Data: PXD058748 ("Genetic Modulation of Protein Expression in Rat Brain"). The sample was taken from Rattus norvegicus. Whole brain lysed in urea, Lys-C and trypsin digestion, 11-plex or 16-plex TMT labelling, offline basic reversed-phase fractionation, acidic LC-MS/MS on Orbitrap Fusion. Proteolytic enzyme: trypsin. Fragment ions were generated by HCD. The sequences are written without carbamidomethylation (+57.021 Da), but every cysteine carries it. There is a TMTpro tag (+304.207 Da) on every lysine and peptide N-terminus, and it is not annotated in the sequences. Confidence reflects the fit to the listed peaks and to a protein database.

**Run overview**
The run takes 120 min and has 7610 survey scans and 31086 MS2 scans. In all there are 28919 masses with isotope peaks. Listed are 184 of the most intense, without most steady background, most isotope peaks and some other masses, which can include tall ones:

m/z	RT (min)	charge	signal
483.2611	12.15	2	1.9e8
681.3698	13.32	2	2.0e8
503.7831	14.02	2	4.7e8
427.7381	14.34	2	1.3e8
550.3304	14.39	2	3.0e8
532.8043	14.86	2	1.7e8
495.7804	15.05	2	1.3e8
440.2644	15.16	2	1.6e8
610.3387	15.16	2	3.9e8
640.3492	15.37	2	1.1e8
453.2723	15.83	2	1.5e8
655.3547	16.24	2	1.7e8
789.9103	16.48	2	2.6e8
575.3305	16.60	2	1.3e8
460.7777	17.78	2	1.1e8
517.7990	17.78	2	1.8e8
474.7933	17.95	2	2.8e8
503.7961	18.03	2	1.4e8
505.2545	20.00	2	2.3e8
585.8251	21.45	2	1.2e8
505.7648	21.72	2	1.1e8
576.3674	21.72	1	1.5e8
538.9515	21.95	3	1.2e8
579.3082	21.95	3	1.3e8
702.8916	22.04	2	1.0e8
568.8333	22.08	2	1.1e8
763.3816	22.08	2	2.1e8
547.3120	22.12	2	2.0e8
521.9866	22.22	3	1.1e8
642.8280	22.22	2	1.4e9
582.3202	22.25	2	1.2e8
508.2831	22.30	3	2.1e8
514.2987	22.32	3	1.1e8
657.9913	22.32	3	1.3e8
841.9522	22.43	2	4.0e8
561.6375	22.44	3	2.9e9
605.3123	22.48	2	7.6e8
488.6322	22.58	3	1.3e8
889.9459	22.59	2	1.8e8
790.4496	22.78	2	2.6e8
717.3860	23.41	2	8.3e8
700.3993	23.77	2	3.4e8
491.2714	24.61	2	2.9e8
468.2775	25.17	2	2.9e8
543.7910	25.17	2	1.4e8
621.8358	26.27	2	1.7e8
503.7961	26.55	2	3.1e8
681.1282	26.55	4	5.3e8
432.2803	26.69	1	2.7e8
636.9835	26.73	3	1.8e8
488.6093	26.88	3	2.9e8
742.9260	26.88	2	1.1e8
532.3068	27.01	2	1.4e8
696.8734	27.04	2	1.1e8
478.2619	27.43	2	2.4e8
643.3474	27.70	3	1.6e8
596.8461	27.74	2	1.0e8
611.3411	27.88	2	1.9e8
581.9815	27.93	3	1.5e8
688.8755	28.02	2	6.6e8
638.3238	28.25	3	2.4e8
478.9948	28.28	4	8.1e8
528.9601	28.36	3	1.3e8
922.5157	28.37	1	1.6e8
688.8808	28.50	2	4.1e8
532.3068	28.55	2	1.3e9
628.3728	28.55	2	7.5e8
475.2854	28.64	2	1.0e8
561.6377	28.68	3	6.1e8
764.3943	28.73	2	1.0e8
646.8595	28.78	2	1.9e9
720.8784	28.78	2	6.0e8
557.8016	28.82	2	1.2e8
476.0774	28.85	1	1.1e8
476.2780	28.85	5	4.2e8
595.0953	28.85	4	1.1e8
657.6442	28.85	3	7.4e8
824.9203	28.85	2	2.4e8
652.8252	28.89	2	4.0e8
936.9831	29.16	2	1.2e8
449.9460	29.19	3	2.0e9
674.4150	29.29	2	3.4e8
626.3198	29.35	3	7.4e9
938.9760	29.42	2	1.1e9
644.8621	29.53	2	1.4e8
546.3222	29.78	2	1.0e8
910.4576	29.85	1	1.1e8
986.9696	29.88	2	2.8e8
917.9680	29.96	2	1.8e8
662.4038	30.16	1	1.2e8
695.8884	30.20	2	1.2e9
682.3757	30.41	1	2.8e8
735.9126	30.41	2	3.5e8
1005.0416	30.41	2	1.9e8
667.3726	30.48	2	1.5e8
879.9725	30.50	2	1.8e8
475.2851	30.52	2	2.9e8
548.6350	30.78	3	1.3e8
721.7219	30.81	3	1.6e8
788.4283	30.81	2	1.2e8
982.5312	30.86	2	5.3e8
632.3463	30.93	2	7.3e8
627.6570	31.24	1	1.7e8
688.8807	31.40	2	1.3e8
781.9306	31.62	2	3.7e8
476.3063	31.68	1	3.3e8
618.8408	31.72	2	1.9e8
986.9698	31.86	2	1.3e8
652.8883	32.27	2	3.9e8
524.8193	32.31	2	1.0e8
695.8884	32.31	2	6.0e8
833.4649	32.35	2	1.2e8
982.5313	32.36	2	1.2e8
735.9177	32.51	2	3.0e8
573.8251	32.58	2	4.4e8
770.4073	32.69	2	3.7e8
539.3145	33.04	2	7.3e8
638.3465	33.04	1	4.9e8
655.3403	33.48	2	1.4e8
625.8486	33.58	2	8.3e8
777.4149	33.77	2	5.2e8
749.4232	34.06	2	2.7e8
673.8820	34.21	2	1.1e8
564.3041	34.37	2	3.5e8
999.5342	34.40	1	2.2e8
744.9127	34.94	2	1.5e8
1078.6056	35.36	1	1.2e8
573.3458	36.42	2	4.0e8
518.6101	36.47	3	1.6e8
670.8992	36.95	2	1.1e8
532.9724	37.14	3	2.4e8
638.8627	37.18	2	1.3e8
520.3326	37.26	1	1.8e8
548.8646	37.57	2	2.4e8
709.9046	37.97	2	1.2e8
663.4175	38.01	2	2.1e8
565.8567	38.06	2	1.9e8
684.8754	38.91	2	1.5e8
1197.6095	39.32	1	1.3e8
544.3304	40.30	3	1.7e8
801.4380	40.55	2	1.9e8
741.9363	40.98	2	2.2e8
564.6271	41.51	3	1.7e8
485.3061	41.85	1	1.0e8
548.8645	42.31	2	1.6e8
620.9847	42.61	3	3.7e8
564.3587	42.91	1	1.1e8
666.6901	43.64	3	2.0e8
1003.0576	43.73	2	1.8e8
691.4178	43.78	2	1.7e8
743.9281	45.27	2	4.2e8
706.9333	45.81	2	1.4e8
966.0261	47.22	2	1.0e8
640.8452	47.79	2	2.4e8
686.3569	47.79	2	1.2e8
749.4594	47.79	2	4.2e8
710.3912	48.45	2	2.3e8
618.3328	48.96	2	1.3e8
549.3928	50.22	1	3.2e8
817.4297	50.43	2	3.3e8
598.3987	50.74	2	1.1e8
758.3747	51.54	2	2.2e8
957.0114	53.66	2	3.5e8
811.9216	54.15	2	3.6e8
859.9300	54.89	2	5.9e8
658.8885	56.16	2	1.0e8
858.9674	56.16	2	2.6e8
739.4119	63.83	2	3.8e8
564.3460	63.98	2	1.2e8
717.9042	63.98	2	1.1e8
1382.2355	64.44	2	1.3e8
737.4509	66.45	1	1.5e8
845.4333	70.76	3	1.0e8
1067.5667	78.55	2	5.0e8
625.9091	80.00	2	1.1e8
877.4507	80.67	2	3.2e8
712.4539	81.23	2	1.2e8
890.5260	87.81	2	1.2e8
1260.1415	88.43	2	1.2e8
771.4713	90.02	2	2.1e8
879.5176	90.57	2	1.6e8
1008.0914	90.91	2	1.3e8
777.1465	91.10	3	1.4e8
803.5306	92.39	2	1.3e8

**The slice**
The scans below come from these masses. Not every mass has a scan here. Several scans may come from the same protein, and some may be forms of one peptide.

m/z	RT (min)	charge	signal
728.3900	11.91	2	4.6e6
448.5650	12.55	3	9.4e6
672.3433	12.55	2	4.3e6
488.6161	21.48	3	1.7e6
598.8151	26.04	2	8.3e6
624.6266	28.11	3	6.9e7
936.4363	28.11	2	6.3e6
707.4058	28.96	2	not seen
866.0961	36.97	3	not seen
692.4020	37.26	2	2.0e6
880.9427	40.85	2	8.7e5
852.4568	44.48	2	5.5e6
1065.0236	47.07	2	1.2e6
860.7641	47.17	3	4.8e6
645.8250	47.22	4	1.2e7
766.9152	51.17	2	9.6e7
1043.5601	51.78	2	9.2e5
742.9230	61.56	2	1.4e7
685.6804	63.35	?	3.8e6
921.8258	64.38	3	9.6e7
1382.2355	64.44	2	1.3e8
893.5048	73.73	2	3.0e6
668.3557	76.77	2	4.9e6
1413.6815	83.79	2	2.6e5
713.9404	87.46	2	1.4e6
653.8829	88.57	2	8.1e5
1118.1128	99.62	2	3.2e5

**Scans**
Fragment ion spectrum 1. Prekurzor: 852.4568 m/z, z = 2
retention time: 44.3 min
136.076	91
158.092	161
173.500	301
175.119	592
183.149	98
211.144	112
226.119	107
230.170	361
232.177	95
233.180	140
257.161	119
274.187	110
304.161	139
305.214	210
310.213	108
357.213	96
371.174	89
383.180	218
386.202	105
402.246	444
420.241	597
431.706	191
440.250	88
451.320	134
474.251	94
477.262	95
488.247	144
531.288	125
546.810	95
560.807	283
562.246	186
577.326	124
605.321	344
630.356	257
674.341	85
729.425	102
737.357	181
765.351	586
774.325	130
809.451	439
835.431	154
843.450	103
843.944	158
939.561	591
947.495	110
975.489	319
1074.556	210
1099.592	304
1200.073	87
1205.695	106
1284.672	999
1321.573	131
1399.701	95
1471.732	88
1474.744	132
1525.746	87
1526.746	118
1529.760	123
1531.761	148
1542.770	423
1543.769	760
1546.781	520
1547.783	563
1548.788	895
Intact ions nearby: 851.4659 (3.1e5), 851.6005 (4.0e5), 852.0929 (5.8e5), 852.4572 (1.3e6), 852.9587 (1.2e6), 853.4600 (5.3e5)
Fragment annotation: 175.119 y(1), 274.187 y(2), 402.246 y(3), 531.288 y(4), 630.356 y(5), 729.425 y(6), 939.561 y(8), 1099.592 y(9), 1284.672 y(11), 420.241 b(1), 477.262 b(2), 605.321 b(3), 765.351 b(4), 975.489 b(6), 1074.556 b(7), 158.092 y(1)-NH3, 257.161 y(2)-NH3, 577.326 a(3), 737.357 a(4), 947.495 a(6), 843.450 precursor-H2O++, 843.944 precursor-NH3++, 183.149 internal-PL-CO, 211.144 internal-PL, 310.213 internal-PLV, 371.174 internal-CPL, 305.214 intact tag
Suggested sequence: DGQCPLVVEQVR
Confidence in the match: confident
From: Leucine rich repeat containing 47 (Lrrc47, F1LT49)

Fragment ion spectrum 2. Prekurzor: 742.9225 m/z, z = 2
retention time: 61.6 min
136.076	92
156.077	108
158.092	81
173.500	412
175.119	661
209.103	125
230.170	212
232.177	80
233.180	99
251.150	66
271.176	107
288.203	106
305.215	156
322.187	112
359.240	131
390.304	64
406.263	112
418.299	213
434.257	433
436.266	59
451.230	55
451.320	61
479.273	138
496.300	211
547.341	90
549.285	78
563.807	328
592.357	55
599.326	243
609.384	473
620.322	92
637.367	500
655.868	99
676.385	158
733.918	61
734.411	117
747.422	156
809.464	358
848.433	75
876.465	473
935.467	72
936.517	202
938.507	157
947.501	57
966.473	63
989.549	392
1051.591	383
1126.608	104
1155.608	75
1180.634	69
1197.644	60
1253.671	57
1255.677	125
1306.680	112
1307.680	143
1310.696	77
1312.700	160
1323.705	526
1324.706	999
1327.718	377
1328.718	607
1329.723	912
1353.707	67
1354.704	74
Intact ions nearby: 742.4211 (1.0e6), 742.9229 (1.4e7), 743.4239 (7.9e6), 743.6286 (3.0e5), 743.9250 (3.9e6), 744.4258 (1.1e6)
Fragment annotation: 175.119 y(1), 288.203 y(2), 359.240 y(3), 496.300 y(4), 609.384 y(5), 809.464 y(7), 938.507 y(8), 1051.591 y(9), 434.257 b(1), 547.341 b(2), 676.385 b(3), 747.422 b(4), 876.465 b(5), 989.549 b(6), 1126.608 b(7), 563.807 b(7)++, 1197.644 b(8), 599.326 b(8)++, 655.868 b(9)++, 158.092 y(1)-NH3, 271.176 y(2)-NH3, 479.273 y(4)-NH3, 592.357 y(5)-NH3, 406.263 a(1), 733.918 precursor-H2O++, 734.411 precursor-NH3++, 209.103 internal-HA, 251.150 internal-IH, 322.187 internal-IHA, 451.230 internal-AEIH, 305.215 intact tag
Suggested sequence: EIEAEIHALR
Confidence in the match: confident
From: Neurofilament medium polypeptide (Nefm, P12839)

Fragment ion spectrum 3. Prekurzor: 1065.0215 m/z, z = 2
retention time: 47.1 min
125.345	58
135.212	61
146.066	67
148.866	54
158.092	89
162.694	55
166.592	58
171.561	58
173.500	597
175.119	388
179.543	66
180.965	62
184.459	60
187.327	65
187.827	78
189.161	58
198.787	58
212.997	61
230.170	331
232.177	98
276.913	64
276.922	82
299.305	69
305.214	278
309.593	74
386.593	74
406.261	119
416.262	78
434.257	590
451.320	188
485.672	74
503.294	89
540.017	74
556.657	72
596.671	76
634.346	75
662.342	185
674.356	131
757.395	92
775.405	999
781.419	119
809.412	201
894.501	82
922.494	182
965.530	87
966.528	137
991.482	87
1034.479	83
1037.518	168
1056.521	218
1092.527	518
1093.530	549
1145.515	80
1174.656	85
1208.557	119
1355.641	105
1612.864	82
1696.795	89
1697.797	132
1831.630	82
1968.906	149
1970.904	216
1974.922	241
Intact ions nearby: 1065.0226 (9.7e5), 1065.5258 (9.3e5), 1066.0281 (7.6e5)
Fragment annotation: 175.119 y(1), 416.262 y(4), 503.294 y(5), 674.356 y(7), 775.405 y(8), 991.482 y(10), 1092.527 y(11), 434.257 b(1), 662.342 b(4), 809.412 b(5), 922.494 b(6), 1037.518 b(7), 158.092 y(1)-NH3, 757.395 y(8)-H2O, 406.261 a(1), 634.346 a(4), 781.419 a(5), 894.501 a(6), 1056.521 precursor-NH3++, 305.214 intact tag, 1093.530 y(11) 13C
Suggested sequence: EGGNFLDTTDTGNSVAAR
Confidence in the match: confident
From: Probable tRNA methyltransferase 9B (Trmt9b, A6IVK2)

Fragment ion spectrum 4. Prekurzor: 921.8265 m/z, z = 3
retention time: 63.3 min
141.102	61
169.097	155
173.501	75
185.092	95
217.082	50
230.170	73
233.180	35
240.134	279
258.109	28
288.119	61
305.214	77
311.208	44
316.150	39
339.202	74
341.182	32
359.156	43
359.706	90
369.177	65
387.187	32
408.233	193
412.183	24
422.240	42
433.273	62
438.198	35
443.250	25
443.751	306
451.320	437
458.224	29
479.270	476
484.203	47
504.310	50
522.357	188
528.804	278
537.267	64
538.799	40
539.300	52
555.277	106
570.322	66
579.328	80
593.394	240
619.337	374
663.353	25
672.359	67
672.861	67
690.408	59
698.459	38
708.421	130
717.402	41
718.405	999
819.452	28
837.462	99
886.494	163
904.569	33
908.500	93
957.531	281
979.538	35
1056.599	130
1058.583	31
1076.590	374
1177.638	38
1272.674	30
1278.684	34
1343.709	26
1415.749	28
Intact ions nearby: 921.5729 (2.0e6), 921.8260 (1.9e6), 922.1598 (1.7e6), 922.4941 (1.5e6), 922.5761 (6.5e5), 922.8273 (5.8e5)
Fragment annotation: 451.320 y(1), 522.357 y(2), 593.394 y(3), 708.421 y(4), 837.462 y(5), 908.500 y(6), 979.538 y(7), 1076.590 y(8), 538.799 y(8)++, 1177.638 y(9), 1278.684 y(10), 433.273 b(1), 504.310 b(2), 619.337 b(3), 718.405 b(4), 886.494 b(6), 957.531 b(7), 1056.599 b(8), 1272.674 b(10), 1343.709 b(11), 690.408 y(4)-H2O, 819.452 y(5)-H2O, 1058.583 y(8)-H2O, 141.102 internal-PA-CO, 169.097 internal-PA, 217.082 internal-TD, 240.134 internal-PAA, 258.109 internal-DAA, 288.119 internal-TDA, 316.150 internal-VTD, 339.202 internal-VPAA, 341.182 internal-TPAA, 359.156 internal-TDAA, 369.177 internal-PAAE, 387.187 internal-AVTD, 484.203 internal-PAAED, 555.277 internal-PAAVTD, 305.214 intact tag, 539.300 y(8)++ 13C
Suggested sequence: QADVPAAVTDAAATTPAAEDAAK
Confidence in the match: confident
From: Neuromodulin (Gap43, P07936)

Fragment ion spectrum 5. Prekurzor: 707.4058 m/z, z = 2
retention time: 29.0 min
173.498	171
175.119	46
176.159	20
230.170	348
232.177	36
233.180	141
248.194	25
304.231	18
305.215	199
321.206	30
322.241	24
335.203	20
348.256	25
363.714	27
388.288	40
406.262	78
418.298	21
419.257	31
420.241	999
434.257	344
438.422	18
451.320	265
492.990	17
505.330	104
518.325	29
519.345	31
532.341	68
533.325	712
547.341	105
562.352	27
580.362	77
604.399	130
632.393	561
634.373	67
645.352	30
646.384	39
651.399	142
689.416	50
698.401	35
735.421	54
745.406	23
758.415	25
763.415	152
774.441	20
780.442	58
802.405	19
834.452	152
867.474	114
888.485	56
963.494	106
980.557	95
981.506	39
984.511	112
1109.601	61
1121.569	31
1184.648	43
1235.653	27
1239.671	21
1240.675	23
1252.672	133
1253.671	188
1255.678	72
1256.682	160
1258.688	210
Fragment annotation: 451.320 y(1), 580.362 y(2), 651.399 y(3), 780.442 y(4), 867.474 y(5), 980.557 y(6), 434.257 b(1), 547.341 b(2), 634.373 b(3), 763.415 b(4), 834.452 b(5), 963.494 b(6), 562.352 y(2)-H2O, 745.406 b(4)-H2O, 406.262 a(1), 519.345 a(2), 735.421 a(4), 698.401 precursor-H2O++, 305.215 intact tag
Suggested sequence: ELSEAEK
Confidence in the match: fairly confident
From: Protein O-GlcNAcase (Oga, Q8VIJ5)

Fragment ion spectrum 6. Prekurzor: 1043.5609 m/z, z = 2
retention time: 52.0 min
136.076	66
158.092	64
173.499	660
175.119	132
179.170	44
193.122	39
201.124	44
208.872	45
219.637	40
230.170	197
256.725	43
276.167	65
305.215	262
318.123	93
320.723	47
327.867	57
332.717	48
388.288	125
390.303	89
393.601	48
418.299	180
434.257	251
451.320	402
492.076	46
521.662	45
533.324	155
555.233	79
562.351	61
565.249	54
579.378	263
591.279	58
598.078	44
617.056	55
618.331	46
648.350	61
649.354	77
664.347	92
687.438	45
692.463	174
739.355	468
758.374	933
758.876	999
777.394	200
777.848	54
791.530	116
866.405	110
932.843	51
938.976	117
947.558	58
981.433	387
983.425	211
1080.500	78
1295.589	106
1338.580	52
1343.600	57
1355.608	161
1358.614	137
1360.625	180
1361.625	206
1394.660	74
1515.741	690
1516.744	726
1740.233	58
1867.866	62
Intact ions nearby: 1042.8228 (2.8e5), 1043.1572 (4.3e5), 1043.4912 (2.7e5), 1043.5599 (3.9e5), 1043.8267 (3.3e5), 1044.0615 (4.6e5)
Fragment annotation: 451.320 y(1), 579.378 y(2), 692.463 y(3), 791.530 y(4), 434.257 b(1), 664.347 b(3), 866.405 b(5), 981.433 b(6), 1080.500 b(7), 1295.589 b(9), 1394.660 b(10), 562.351 y(2)-NH3, 305.215 intact tag
Suggested sequence: ETESDDVTNVIQK
Confidence in the match: confident
From: Importin 8 (Ipo8, A0A0G2K6J6)

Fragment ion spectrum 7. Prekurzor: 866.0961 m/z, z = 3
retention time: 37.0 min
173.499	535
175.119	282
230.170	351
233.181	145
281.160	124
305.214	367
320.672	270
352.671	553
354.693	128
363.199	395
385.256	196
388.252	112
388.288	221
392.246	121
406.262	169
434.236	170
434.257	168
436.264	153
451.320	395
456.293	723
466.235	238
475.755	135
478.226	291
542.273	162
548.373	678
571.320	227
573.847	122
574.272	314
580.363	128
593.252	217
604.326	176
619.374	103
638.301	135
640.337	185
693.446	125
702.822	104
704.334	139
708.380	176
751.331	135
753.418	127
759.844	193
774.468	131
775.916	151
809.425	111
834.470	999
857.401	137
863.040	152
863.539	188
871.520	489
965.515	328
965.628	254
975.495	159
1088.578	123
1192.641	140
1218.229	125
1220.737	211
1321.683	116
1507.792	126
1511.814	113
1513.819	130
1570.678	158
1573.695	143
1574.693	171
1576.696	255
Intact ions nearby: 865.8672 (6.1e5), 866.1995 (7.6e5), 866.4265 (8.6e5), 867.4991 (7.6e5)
Fragment annotation: 175.119 y(1), 385.256 y(3), 456.293 y(4), 571.320 y(5), 708.380 y(6), 354.693 y(6)++, 809.425 y(7), 965.515 y(9), 1192.641 y(11), 1321.683 y(12), 704.334 b(3), 352.671 b(3)++, 466.235 b(5)++, 574.272 b(7)++, 638.301 b(8)++, 702.822 b(9)++, 759.844 b(10)++, 640.337 b(3)-CH4SO, 753.418 b(4)-CH4SO, 751.331 b(10)-NH3++, 857.401 b(12)-NH3++, 305.214 intact tag
Suggested sequence: M[Oxidation]HDLNTDQENLVGTHDAPIR
Confidence in the match: confident
From: BUB3 mitotic checkpoint protein (Bub3, A0A8I5ZYB5)

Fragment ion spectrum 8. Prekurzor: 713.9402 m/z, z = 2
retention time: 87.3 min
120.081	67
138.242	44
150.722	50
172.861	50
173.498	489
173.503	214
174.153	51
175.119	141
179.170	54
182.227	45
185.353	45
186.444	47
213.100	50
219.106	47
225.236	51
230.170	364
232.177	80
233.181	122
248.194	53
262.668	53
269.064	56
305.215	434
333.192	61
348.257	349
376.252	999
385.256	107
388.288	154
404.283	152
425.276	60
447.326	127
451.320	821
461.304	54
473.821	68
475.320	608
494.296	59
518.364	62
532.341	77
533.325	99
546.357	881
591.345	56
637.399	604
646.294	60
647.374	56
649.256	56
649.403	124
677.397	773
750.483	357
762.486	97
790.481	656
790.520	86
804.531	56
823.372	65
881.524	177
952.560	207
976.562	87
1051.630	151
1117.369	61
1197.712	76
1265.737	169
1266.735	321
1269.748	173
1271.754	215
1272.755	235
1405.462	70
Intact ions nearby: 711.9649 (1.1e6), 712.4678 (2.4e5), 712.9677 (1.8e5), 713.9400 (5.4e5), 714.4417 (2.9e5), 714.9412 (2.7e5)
Fragment annotation: 451.320 y(1), 637.399 y(2), 750.483 y(3), 881.524 y(4), 952.560 y(5), 1051.630 y(6), 376.252 b(1), 475.320 b(2), 546.357 b(3), 677.397 b(4), 790.481 b(5), 976.562 b(6), 348.257 a(1), 447.326 a(2), 518.364 a(3), 649.403 a(4), 762.486 a(5), 305.215 intact tag
Suggested sequence: AVAMLWK
Confidence in the match: confident
From: Succinate dehydrogenase [ubiquinone] cytochrome b small subunit, mitochondrial (Sdhd, Q6PCT8)

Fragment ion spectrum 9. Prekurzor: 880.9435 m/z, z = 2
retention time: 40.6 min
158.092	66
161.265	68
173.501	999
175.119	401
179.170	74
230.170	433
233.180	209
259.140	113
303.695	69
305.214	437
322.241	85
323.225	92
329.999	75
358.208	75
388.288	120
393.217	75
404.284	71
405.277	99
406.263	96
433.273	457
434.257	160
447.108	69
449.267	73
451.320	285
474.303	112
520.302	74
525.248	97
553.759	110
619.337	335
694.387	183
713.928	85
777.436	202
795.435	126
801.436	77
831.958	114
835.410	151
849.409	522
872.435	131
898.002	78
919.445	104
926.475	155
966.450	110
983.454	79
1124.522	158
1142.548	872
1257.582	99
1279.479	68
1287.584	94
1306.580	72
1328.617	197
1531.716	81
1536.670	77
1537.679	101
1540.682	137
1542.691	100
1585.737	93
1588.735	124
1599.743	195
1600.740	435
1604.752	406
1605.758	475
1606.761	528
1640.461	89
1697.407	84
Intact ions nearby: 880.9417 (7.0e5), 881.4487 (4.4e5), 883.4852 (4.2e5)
Fragment annotation: 175.119 y(1), 474.303 y(4), 694.387 y(6), 795.435 y(7), 926.475 y(8), 1142.548 y(10), 1257.582 y(11), 1328.617 y(12), 433.273 b(1), 619.337 b(3), 835.410 b(5), 966.450 b(6), 1124.522 b(8), 1287.584 b(9), 158.092 y(1)-NH3, 259.140 y(2)-NH3, 358.208 y(3)-NH3, 405.277 a(1), 872.435 precursor-NH3++, 305.214 intact tag
Suggested sequence: QADSEMTGYVVTR
Confidence in the match: confident
From: Mitogen-activated protein kinase 12 (Mapk12, Q63538)

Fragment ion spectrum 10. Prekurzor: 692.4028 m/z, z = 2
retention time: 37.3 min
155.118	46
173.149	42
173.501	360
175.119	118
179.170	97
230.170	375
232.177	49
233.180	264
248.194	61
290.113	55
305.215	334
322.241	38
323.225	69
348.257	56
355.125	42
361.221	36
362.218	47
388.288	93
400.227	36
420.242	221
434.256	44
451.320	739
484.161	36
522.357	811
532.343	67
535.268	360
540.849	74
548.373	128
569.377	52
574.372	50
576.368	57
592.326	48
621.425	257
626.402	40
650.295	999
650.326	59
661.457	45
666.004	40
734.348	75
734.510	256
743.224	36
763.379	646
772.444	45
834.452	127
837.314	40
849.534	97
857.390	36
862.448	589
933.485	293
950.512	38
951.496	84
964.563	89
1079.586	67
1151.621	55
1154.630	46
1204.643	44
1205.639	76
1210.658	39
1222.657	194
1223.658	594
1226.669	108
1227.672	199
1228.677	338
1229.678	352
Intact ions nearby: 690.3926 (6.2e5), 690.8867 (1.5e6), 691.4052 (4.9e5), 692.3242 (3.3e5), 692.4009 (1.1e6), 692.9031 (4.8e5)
Fragment annotation: 451.320 y(1), 522.357 y(2), 621.425 y(3), 734.510 y(4), 849.534 y(5), 964.563 y(6), 420.242 b(1), 535.268 b(2), 650.295 b(3), 763.379 b(4), 862.448 b(5), 933.485 b(6), 834.452 a(5), 305.215 intact tag
Suggested sequence: DDDLVAK
Confidence in the match: confident
From: Neurotensin/neuromedin N (Nts, P20068)

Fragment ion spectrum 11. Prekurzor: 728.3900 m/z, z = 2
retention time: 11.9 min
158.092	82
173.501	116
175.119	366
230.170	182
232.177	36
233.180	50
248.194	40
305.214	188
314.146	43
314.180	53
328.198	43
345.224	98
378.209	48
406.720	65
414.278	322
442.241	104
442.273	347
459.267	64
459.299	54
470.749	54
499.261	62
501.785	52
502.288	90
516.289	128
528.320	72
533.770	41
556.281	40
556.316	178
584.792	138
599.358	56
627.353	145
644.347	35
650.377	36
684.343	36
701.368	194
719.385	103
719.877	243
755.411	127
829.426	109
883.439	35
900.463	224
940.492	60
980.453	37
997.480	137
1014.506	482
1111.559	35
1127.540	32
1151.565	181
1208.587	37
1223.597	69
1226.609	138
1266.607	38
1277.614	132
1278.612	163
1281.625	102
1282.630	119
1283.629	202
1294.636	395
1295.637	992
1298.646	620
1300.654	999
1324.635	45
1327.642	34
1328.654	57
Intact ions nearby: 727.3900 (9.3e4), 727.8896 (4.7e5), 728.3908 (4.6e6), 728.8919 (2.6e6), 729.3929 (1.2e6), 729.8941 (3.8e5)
Fragment annotation: 175.119 y(1), 345.224 y(3), 459.267 y(4), 516.289 y(5), 644.347 y(6), 701.368 y(7), 829.426 y(8), 900.463 y(9), 1014.506 y(10), 442.273 b(1), 556.316 b(2), 627.353 b(3), 755.411 b(4), 406.720 b(5)++, 940.492 b(6), 470.749 b(6)++, 499.261 b(7)++, 1111.559 b(8), 556.281 b(8)++, 584.792 b(9)++, 158.092 y(1)-NH3, 328.198 y(3)-NH3, 442.241 y(4)-NH3, 684.343 y(7)-NH3, 883.439 y(9)-NH3, 997.480 y(10)-NH3, 414.278 a(1), 528.320 a(2), 599.358 a(3), 719.385 precursor-H2O++, 719.877 precursor-NH3++, 314.146 internal-NAQ, 305.214 intact tag
Suggested sequence: HNAQGQGNGLR
Confidence in the match: confident
From: Protein phosphatase 1A (Ppm1a, P20650)

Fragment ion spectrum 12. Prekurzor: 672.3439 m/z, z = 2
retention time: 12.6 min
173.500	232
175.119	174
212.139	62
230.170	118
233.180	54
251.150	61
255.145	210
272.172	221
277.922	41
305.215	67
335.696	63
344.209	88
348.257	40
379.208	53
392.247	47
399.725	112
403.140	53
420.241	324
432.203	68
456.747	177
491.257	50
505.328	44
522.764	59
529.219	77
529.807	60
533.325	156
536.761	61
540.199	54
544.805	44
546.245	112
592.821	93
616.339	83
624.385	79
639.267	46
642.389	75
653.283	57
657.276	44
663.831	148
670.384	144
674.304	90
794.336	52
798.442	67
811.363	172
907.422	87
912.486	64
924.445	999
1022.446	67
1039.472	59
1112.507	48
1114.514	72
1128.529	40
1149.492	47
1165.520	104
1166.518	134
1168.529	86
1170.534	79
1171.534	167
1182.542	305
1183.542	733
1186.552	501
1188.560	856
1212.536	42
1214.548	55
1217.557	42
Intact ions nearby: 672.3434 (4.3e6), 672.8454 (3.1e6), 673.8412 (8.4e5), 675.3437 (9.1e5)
Fragment annotation: 175.119 y(1), 272.172 y(2), 432.203 y(3), 546.245 y(4), 674.304 y(5), 811.363 y(6), 924.445 y(7), 420.241 b(1), 533.325 b(2), 670.384 b(3), 798.442 b(4), 399.725 b(4)++, 912.486 b(5), 456.747 b(5)++, 536.761 b(6)++, 255.145 y(2)-NH3, 529.219 y(4)-NH3, 657.276 y(5)-NH3, 794.336 y(6)-NH3, 907.422 y(7)-NH3, 392.247 a(1), 505.328 a(2), 642.389 a(3), 663.831 precursor-NH3++, 251.150 internal-LH, 379.208 internal-LHQ, 403.140 internal-QNC, 540.199 internal-HQNC, 305.215 intact tag
Suggested sequence: DLHQNCPR
Confidence in the match: confident
From: Protein-lysine N-trimethyltransferase SMYD5 (Smyd5, D3ZII8)

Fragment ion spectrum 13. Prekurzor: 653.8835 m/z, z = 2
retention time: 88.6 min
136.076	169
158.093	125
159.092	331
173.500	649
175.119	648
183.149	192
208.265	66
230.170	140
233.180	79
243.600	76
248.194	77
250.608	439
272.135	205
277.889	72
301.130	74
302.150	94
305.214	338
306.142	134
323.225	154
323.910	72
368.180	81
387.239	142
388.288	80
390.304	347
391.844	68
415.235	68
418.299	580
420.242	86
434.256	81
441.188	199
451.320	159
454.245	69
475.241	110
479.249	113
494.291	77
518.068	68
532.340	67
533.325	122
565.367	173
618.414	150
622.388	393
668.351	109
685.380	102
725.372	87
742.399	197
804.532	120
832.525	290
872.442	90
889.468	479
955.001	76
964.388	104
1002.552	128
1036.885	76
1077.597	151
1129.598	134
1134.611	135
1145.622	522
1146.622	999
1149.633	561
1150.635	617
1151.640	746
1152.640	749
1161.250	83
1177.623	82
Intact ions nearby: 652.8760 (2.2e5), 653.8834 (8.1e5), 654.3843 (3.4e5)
Fragment annotation: 175.119 y(1), 475.241 y(3), 685.380 y(5), 742.399 y(6), 889.468 y(7), 418.299 b(1), 565.367 b(2), 622.388 b(3), 832.525 b(5), 158.093 y(1)-NH3, 272.135 y(2)-NH3, 668.351 y(5)-NH3, 725.372 y(6)-NH3, 872.442 y(7)-NH3, 390.304 a(1), 804.532 a(5), 302.150 internal-FGP, 415.235 internal-FGPI, 454.245 internal-GPIW, 159.092 imm W, 305.214 intact tag
Suggested sequence: IFGPIWNR
Confidence in the match: leaning
From: Glucose-6-phosphate 1-dehydrogenase (G6pdx, P05370), if the peptide is right

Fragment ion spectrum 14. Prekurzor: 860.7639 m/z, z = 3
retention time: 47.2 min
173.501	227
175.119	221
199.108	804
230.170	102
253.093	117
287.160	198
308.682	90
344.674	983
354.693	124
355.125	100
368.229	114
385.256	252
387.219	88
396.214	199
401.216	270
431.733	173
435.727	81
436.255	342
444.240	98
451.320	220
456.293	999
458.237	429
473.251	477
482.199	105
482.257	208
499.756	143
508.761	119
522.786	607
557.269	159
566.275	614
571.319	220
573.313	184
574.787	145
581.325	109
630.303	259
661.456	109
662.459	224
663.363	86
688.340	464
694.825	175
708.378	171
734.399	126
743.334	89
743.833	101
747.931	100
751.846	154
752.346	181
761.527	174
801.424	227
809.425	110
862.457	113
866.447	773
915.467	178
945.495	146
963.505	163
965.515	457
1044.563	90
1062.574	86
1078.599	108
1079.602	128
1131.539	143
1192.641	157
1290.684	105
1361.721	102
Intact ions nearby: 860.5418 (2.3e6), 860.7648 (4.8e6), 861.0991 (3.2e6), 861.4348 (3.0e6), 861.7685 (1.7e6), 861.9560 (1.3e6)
Against scan 7, the neutral mass is about 16.00 Da lighter. The peaks in common include that scan's y(3), y(4), y(5), y(6), y(6)++, y(7), y(9) and y(11). Shifted by that mass, divided by the ion's charge: that scan's b(3) to 688.340, b(3)++ to 344.674, b(5)++ to 458.237, b(7)++ to 566.275, b(8)++ to 630.303.
Fragment annotation: 175.119 y(1), 385.256 y(3), 456.293 y(4), 571.319 y(5), 708.378 y(6), 354.693 y(6)++, 809.425 y(7), 866.447 y(8), 965.515 y(9), 1078.599 y(10), 1192.641 y(11), 436.255 b(1), 573.313 b(2), 287.160 b(2)++, 688.340 b(3), 344.674 b(3)++, 801.424 b(4), 401.216 b(4)++, 915.467 b(5), 458.237 b(5)++, 508.761 b(6)++, 1131.539 b(7), 566.275 b(7)++, 630.303 b(8)++, 694.825 b(9)++, 751.846 b(10)++, 368.229 y(3)-NH3, 396.214 y(7)-H2O++, 499.756 b(6)-H2O++, 557.269 b(7)-H2O++, 743.334 b(10)-NH3++, 253.093 internal-HD, 743.833 b(10)-NH3++ 13C, 752.346 b(10)++ 13C, 1079.602 y(10) 13C
Suggested sequence: MHDLNTDQENLVGTHDAPIR
Confidence in the match: confident
From: BUB3 mitotic checkpoint protein (Bub3, A0A8I5ZYB5)

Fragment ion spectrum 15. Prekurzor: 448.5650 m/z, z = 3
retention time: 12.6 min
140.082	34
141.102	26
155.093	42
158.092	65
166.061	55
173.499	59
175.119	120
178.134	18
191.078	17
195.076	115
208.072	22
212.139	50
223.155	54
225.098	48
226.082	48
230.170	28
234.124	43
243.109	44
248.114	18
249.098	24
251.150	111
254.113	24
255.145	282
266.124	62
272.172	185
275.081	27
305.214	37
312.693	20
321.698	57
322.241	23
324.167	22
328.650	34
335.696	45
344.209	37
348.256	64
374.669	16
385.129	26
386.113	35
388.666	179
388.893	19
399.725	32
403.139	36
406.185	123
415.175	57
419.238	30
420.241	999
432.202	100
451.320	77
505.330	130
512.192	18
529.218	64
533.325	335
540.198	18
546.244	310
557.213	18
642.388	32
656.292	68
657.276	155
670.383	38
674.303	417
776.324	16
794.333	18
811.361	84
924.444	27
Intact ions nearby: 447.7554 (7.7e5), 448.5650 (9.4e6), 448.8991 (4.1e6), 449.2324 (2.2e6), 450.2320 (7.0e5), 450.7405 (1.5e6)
Same neutral mass as scan 12, in a different charge state and at about the same time. The peaks in common include that scan's b(4)++, y(1), y(2), y(3), y(4), y(5), y(6) and y(7).
Fragment annotation: 175.119 y(1), 272.172 y(2), 432.202 y(3), 546.244 y(4), 674.303 y(5), 811.361 y(6), 406.185 y(6)++, 924.444 y(7), 420.241 b(1), 533.325 b(2), 670.383 b(3), 335.696 b(3)++, 399.725 b(4)++, 158.092 y(1)-NH3, 255.145 y(2)-NH3, 415.175 y(3)-NH3, 529.218 y(4)-NH3, 657.276 y(5)-NH3, 794.333 y(6)-NH3, 505.330 a(2), 642.388 a(3), 223.155 internal-LH-CO, 243.109 internal-QN, 251.150 internal-LH, 266.124 internal-HQ, 275.081 internal-NC, 403.139 internal-QNC, 540.198 internal-HQNC, 305.214 intact tag
Suggested sequence: DLHQNCPR
Confidence in the match: confident
From: Protein-lysine N-trimethyltransferase SMYD5 (Smyd5, D3ZII8)

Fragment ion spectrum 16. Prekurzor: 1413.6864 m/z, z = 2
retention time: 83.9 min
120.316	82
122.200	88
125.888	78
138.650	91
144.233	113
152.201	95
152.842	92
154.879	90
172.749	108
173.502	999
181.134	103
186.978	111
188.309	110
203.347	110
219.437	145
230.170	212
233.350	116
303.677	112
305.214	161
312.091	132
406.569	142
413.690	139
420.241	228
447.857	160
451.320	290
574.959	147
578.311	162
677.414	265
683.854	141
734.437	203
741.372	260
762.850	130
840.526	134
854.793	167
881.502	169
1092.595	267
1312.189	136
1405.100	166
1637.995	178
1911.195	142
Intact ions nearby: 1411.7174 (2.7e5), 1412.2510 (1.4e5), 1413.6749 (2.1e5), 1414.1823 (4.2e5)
Fragment annotation: 451.320 y(1), 677.414 y(3), 734.437 y(4), 881.502 y(5), 1092.595 y(7), 420.241 b(1), 578.311 b(3), 741.372 b(4), 305.214 intact tag
Suggested sequence: DSAYFSDLDAESEPNFGPEK
Confidence in the match: fairly confident
From: Apoptosis-associated tyrosine kinase (Aatk, A0ABK0M0C0)

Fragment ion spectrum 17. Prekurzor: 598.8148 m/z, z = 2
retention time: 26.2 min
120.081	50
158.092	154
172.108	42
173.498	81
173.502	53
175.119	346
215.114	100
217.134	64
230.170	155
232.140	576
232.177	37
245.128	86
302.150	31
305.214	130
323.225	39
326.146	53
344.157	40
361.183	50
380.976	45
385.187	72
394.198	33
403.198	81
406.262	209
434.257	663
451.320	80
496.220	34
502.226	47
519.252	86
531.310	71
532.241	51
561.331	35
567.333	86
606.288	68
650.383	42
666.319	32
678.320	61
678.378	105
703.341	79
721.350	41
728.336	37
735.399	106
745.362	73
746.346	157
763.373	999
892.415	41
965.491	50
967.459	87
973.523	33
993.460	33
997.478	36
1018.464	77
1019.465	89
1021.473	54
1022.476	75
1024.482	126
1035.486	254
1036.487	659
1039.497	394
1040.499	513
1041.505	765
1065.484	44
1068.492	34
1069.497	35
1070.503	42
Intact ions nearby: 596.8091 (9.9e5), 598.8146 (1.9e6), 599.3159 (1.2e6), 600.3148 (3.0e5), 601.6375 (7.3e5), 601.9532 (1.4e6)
Fragment annotation: 175.119 y(1), 232.140 y(2), 361.183 y(3), 519.252 y(5), 666.319 y(6), 763.373 y(7), 434.257 b(1), 531.310 b(2), 678.378 b(3), 735.399 b(4), 965.491 b(6), 158.092 y(1)-NH3, 215.114 y(2)-NH3, 344.157 y(3)-NH3, 502.226 y(5)-NH3, 745.362 y(7)-H2O, 746.346 y(7)-NH3, 406.262 a(1), 650.383 a(3), 217.134 internal-PF-CO, 245.128 internal-PF, 302.150 internal-PFG, 403.198 internal-PFGT, 532.241 internal-PFGTE, 120.081 imm F, 305.214 intact tag
Suggested sequence: EPFGTEGR
Confidence in the match: confident
From: Glucose-6-phosphate 1-dehydrogenase (G6pdx, P05370)

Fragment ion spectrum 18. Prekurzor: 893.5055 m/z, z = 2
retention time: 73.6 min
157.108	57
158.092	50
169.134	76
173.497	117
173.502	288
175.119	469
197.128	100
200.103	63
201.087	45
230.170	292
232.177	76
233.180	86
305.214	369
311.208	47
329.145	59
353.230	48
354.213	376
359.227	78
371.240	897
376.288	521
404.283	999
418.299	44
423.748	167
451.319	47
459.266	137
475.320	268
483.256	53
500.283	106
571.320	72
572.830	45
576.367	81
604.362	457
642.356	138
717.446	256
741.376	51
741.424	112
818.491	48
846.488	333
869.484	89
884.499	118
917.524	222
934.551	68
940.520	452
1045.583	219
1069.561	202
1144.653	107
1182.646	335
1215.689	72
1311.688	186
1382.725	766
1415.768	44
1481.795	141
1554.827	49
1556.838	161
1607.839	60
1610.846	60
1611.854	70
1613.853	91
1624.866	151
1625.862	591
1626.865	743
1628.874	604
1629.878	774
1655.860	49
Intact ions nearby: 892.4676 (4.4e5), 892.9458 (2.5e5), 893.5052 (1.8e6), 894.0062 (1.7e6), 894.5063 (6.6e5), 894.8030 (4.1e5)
Fragment annotation: 175.119 y(1), 371.240 y(3), 500.283 y(4), 571.320 y(5), 642.356 y(6), 741.424 y(7), 869.484 y(8), 940.520 y(9), 1069.561 y(10), 1182.646 y(11), 1311.688 y(12), 1382.725 y(13), 404.283 b(1), 475.320 b(2), 604.362 b(3), 717.446 b(4), 846.488 b(5), 917.524 b(6), 1045.583 b(7), 1144.653 b(8), 1215.689 b(9), 1415.768 b(11), 157.108 y(1)-H2O, 158.092 y(1)-NH3, 353.230 y(3)-H2O, 354.213 y(3)-NH3, 483.256 y(4)-NH3, 376.288 a(1), 576.367 a(3), 818.491 a(5), 884.499 precursor-H2O++, 169.134 internal-PV-CO, 197.128 internal-PV, 200.103 internal-AQ, 201.087 internal-AE, 329.145 internal-EAQ, 305.214 intact tag
Suggested sequence: VAELEAQVAAEPVR
Confidence in the match: confident
From: Homer protein homolog 3 (Homer3, Q9Z2X5)

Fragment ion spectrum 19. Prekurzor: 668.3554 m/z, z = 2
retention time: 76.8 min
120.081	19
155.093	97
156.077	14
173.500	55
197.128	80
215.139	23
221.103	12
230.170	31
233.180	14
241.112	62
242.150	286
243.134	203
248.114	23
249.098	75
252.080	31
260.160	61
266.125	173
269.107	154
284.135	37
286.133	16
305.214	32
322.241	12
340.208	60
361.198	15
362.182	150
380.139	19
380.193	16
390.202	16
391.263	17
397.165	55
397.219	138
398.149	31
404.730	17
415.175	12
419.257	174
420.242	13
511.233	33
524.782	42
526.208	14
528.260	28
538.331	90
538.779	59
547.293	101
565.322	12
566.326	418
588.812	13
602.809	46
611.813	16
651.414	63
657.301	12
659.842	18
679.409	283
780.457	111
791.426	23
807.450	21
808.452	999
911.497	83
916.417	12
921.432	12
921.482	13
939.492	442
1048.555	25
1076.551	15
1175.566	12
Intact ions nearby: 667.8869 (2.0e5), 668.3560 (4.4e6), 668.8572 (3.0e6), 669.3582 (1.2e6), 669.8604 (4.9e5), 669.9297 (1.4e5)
Fragment annotation: 260.160 y(2), 397.219 y(3), 528.260 y(4), 657.301 y(5), 419.257 b(1), 566.326 b(2), 679.409 b(3), 808.452 b(4), 939.492 b(5), 1076.551 b(6), 538.779 b(6)++, 602.809 b(7)++, 242.150 y(2)-H2O, 243.134 y(2)-NH3, 380.193 y(3)-NH3, 511.233 y(4)-NH3, 791.426 b(4)-NH3, 921.482 b(5)-H2O, 391.263 a(1), 538.331 a(2), 651.414 a(3), 780.457 a(4), 911.497 a(5), 1048.555 a(6), 659.842 precursor-NH3++, 241.112 internal-MH-CO, 266.125 internal-HQ, 269.107 internal-MH, 380.139 internal-EMH-H2O, 390.202 internal-FLE, 397.165 internal-MHQ, 398.149 internal-EMH, 526.208 internal-EMHQ, 120.081 imm F, 305.214 intact tag
Suggested sequence: NFLEMHQL
Confidence in the match: confident
From: Phosphoserine aminotransferase (Psat1, A0A0G2KAC0)

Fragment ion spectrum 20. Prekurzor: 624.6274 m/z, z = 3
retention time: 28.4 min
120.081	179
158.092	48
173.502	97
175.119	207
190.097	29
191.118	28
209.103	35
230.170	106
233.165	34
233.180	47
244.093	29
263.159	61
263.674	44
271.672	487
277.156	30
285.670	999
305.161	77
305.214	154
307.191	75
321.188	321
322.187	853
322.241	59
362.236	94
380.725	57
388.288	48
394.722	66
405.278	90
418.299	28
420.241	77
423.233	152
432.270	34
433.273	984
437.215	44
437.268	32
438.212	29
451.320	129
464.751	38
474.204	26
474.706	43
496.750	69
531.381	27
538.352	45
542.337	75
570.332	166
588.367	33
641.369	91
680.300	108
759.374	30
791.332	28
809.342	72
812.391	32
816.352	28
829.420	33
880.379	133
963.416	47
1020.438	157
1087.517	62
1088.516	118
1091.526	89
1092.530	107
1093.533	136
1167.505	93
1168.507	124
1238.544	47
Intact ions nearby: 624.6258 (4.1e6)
Fragment annotation: 175.119 y(1), 322.187 y(2), 437.215 y(3), 680.300 y(5), 809.342 y(6), 880.379 y(7), 433.273 b(1), 570.332 b(2), 285.670 b(2)++, 641.369 b(3), 321.188 b(3)++, 394.722 b(4)++, 423.233 b(5)++, 496.750 b(6)++, 158.092 y(1)-NH3, 305.161 y(2)-NH3, 791.332 y(6)-H2O, 963.416 y(8)-CH4SO, 1020.438 y(9)-CH4SO, 1167.505 y(10)-CH4SO, 1238.544 y(11)-CH4SO, 277.156 b(2)-NH3++, 405.278 a(1), 542.337 a(2), 209.103 internal-HA, 244.093 internal-EN, 120.081 imm F, 305.214 intact tag, 1168.507 y(10)-CH4SO 13C
Suggested sequence: QHAFGM[Oxidation]AENEDFR
Confidence in the match: confident
From: Synapsin-2 (Syn2, Q63537)

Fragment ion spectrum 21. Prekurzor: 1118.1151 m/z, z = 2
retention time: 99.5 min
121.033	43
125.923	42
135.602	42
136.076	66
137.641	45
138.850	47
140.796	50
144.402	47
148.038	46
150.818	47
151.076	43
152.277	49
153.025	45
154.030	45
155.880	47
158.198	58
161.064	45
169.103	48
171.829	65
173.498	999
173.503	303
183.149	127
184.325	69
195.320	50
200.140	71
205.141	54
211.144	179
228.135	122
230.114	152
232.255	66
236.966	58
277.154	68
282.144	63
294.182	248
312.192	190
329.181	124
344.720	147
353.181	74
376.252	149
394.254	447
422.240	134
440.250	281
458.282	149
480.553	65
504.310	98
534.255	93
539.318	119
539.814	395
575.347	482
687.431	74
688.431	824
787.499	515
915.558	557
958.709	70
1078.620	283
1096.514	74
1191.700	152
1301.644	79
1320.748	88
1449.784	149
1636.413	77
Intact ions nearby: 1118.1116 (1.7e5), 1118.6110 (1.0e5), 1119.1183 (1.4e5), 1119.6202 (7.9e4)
Fragment annotation: 376.252 b(1), 504.310 b(2), 575.347 b(3), 688.431 b(4), 787.499 b(5), 915.558 b(6), 1078.620 b(7), 1191.700 b(8), 1320.748 b(9), 1449.784 b(10), 230.114 y(3)-H2O, 329.181 y(4)-H2O, 294.182 internal-PLT-H2O, 312.192 internal-PLT, 440.250 internal-PLTQ, 534.255 internal-QYLE, 539.318 internal-PLTQV, 136.076 imm Y
Suggested sequence: AQALVQYLEEPLTQVAAS
Confidence in the match: confident
From: Ragulator complex protein LAMTOR2 (Lamtor2, A6KSI4)

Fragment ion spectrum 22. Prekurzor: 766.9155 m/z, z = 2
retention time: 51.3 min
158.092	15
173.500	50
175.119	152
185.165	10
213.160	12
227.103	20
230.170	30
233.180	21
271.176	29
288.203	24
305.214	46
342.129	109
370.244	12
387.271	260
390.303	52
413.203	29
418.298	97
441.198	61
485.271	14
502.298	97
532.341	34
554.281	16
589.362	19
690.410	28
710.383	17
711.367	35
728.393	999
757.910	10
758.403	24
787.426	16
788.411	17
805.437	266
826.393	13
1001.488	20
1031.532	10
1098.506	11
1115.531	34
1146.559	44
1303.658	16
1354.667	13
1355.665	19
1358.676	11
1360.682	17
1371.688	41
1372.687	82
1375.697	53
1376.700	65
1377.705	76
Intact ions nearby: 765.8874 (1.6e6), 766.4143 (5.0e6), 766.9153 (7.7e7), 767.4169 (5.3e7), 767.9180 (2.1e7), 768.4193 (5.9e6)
Fragment annotation: 175.119 y(1), 288.203 y(2), 387.271 y(3), 502.298 y(4), 728.393 y(6), 1001.488 y(9), 1115.531 y(10), 418.298 b(1), 532.341 b(2), 589.362 b(3), 690.410 b(4), 805.437 b(5), 1031.532 b(7), 1146.559 b(8), 158.092 y(1)-NH3, 271.176 y(2)-NH3, 370.244 y(3)-NH3, 485.271 y(4)-NH3, 710.383 y(6)-H2O, 711.367 y(6)-NH3, 826.393 y(7)-NH3, 1098.506 y(10)-NH3, 787.426 b(5)-H2O, 788.411 b(5)-NH3, 390.303 a(1), 757.910 precursor-H2O++, 758.403 precursor-NH3++, 185.165 internal-VI-CO, 213.160 internal-VI, 227.103 internal-PE, 342.129 internal-DPE, 441.198 internal-PEDV, 554.281 internal-PEDVI, 305.214 intact tag
Suggested sequence: LNGTDPEDVIR
Confidence in the match: confident
From: Myosin regulatory light chain RLC-A (Rlc-a, P13832) (or a close relative)

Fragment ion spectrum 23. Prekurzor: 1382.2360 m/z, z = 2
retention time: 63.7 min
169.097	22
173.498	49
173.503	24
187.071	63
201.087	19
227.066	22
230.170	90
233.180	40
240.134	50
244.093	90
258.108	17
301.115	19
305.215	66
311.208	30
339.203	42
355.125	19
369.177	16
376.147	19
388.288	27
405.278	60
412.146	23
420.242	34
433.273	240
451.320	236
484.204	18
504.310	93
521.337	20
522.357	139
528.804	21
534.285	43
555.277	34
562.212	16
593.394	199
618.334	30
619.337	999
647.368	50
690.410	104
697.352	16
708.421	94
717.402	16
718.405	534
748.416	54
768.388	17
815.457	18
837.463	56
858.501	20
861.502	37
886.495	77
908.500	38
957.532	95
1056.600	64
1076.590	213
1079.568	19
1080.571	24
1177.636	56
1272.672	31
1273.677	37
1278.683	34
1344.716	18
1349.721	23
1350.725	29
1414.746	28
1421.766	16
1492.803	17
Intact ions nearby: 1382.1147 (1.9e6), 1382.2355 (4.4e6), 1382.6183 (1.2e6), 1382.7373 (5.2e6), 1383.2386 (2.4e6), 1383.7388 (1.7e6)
Same neutral mass as scan 4, in a different charge state and at about the same time. Shared peaks include scan 4's y(2), y(3), y(4), y(5), y(6), y(8), y(9) and y(10).
Fragment annotation: 451.320 y(1), 522.357 y(2), 593.394 y(3), 708.421 y(4), 837.463 y(5), 908.500 y(6), 1076.590 y(8), 1177.636 y(9), 1278.683 y(10), 1349.721 y(11), 433.273 b(1), 504.310 b(2), 619.337 b(3), 718.405 b(4), 815.457 b(5), 886.495 b(6), 957.532 b(7), 1056.600 b(8), 1272.672 b(10), 1414.746 b(12), 690.410 y(4)-H2O, 405.278 a(1), 858.501 a(6), 169.097 internal-PA, 187.071 internal-AD, 201.087 internal-AE, 240.134 internal-PAA, 258.108 internal-DAA, 339.203 internal-VPAA, 369.177 internal-PAAE, 484.204 internal-PAAED, 555.277 internal-PAAVTD, 305.215 intact tag, 1273.677 b(10) 13C, 1350.725 y(11) 13C
Suggested sequence: QADVPAAVTDAAATTPAAEDAAK
Confidence in the match: confident
From: Neuromodulin (Gap43, P07936)

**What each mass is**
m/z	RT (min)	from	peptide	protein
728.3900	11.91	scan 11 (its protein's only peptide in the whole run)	HNAQGQGNGLR	Ppm1a (rests on one peptide)
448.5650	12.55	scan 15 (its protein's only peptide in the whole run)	DLHQNCPR	Smyd5 (rests on one peptide)
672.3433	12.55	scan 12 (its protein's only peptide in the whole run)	DLHQNCPR	Smyd5 (rests on one peptide)
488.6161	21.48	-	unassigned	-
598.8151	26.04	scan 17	EPFGTEGR	G6pdx
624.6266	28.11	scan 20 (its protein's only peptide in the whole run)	QHAFGM[Oxidation]AENEDFR	Syn2 (rests on one peptide)
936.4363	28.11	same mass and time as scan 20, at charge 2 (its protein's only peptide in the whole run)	QHAFGM[Oxidation]AENEDFR	Syn2 (rests on one peptide)
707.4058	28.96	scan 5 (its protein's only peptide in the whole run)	ELSEAEK	Oga (rests on one peptide)
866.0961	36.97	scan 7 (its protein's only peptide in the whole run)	M[Oxidation]HDLNTDQENLVGTHDAPIR	Bub3 (rests on one peptide)
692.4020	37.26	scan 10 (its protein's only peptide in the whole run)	DDDLVAK	Nts (rests on one peptide)
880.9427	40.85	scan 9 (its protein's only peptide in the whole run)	QADSEMTGYVVTR	Mapk12 (rests on one peptide)
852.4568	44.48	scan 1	DGQCPLVVEQVR	Lrrc47
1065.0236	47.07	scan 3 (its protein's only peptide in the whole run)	EGGNFLDTTDTGNSVAAR	Trmt9b (rests on one peptide)
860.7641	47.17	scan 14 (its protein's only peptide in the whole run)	MHDLNTDQENLVGTHDAPIR	Bub3 (rests on one peptide)
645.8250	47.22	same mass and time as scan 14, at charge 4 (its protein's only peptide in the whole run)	MHDLNTDQENLVGTHDAPIR	Bub3 (rests on one peptide)
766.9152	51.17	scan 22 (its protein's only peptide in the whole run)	LNGTDPEDVIR	Rlc-a (or a close relative) (rests on one peptide)
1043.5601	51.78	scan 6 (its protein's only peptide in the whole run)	ETESDDVTNVIQK	Ipo8 (rests on one peptide)
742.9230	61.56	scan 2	EIEAEIHALR	Nefm
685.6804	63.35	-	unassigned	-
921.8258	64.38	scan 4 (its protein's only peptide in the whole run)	QADVPAAVTDAAATTPAAEDAAK	Gap43 (rests on one peptide)
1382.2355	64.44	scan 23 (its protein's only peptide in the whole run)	QADVPAAVTDAAATTPAAEDAAK	Gap43 (rests on one peptide)
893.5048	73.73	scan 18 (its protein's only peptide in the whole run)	VAELEAQVAAEPVR	Homer3 (rests on one peptide)
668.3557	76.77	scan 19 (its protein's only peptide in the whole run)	NFLEMHQL	Psat1 (rests on one peptide)
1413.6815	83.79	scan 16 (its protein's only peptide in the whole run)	DSAYFSDLDAESEPNFGPEK	Aatk (rests on one peptide)
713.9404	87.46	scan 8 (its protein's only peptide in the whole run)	AVAMLWK	Sdhd (rests on one peptide)
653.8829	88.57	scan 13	IFGPIWNR (uncertain)	G6pdx, if the peptide is right
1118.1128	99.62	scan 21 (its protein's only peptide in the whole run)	AQALVQYLEEPLTQVAAS	Lamtor2 (rests on one peptide)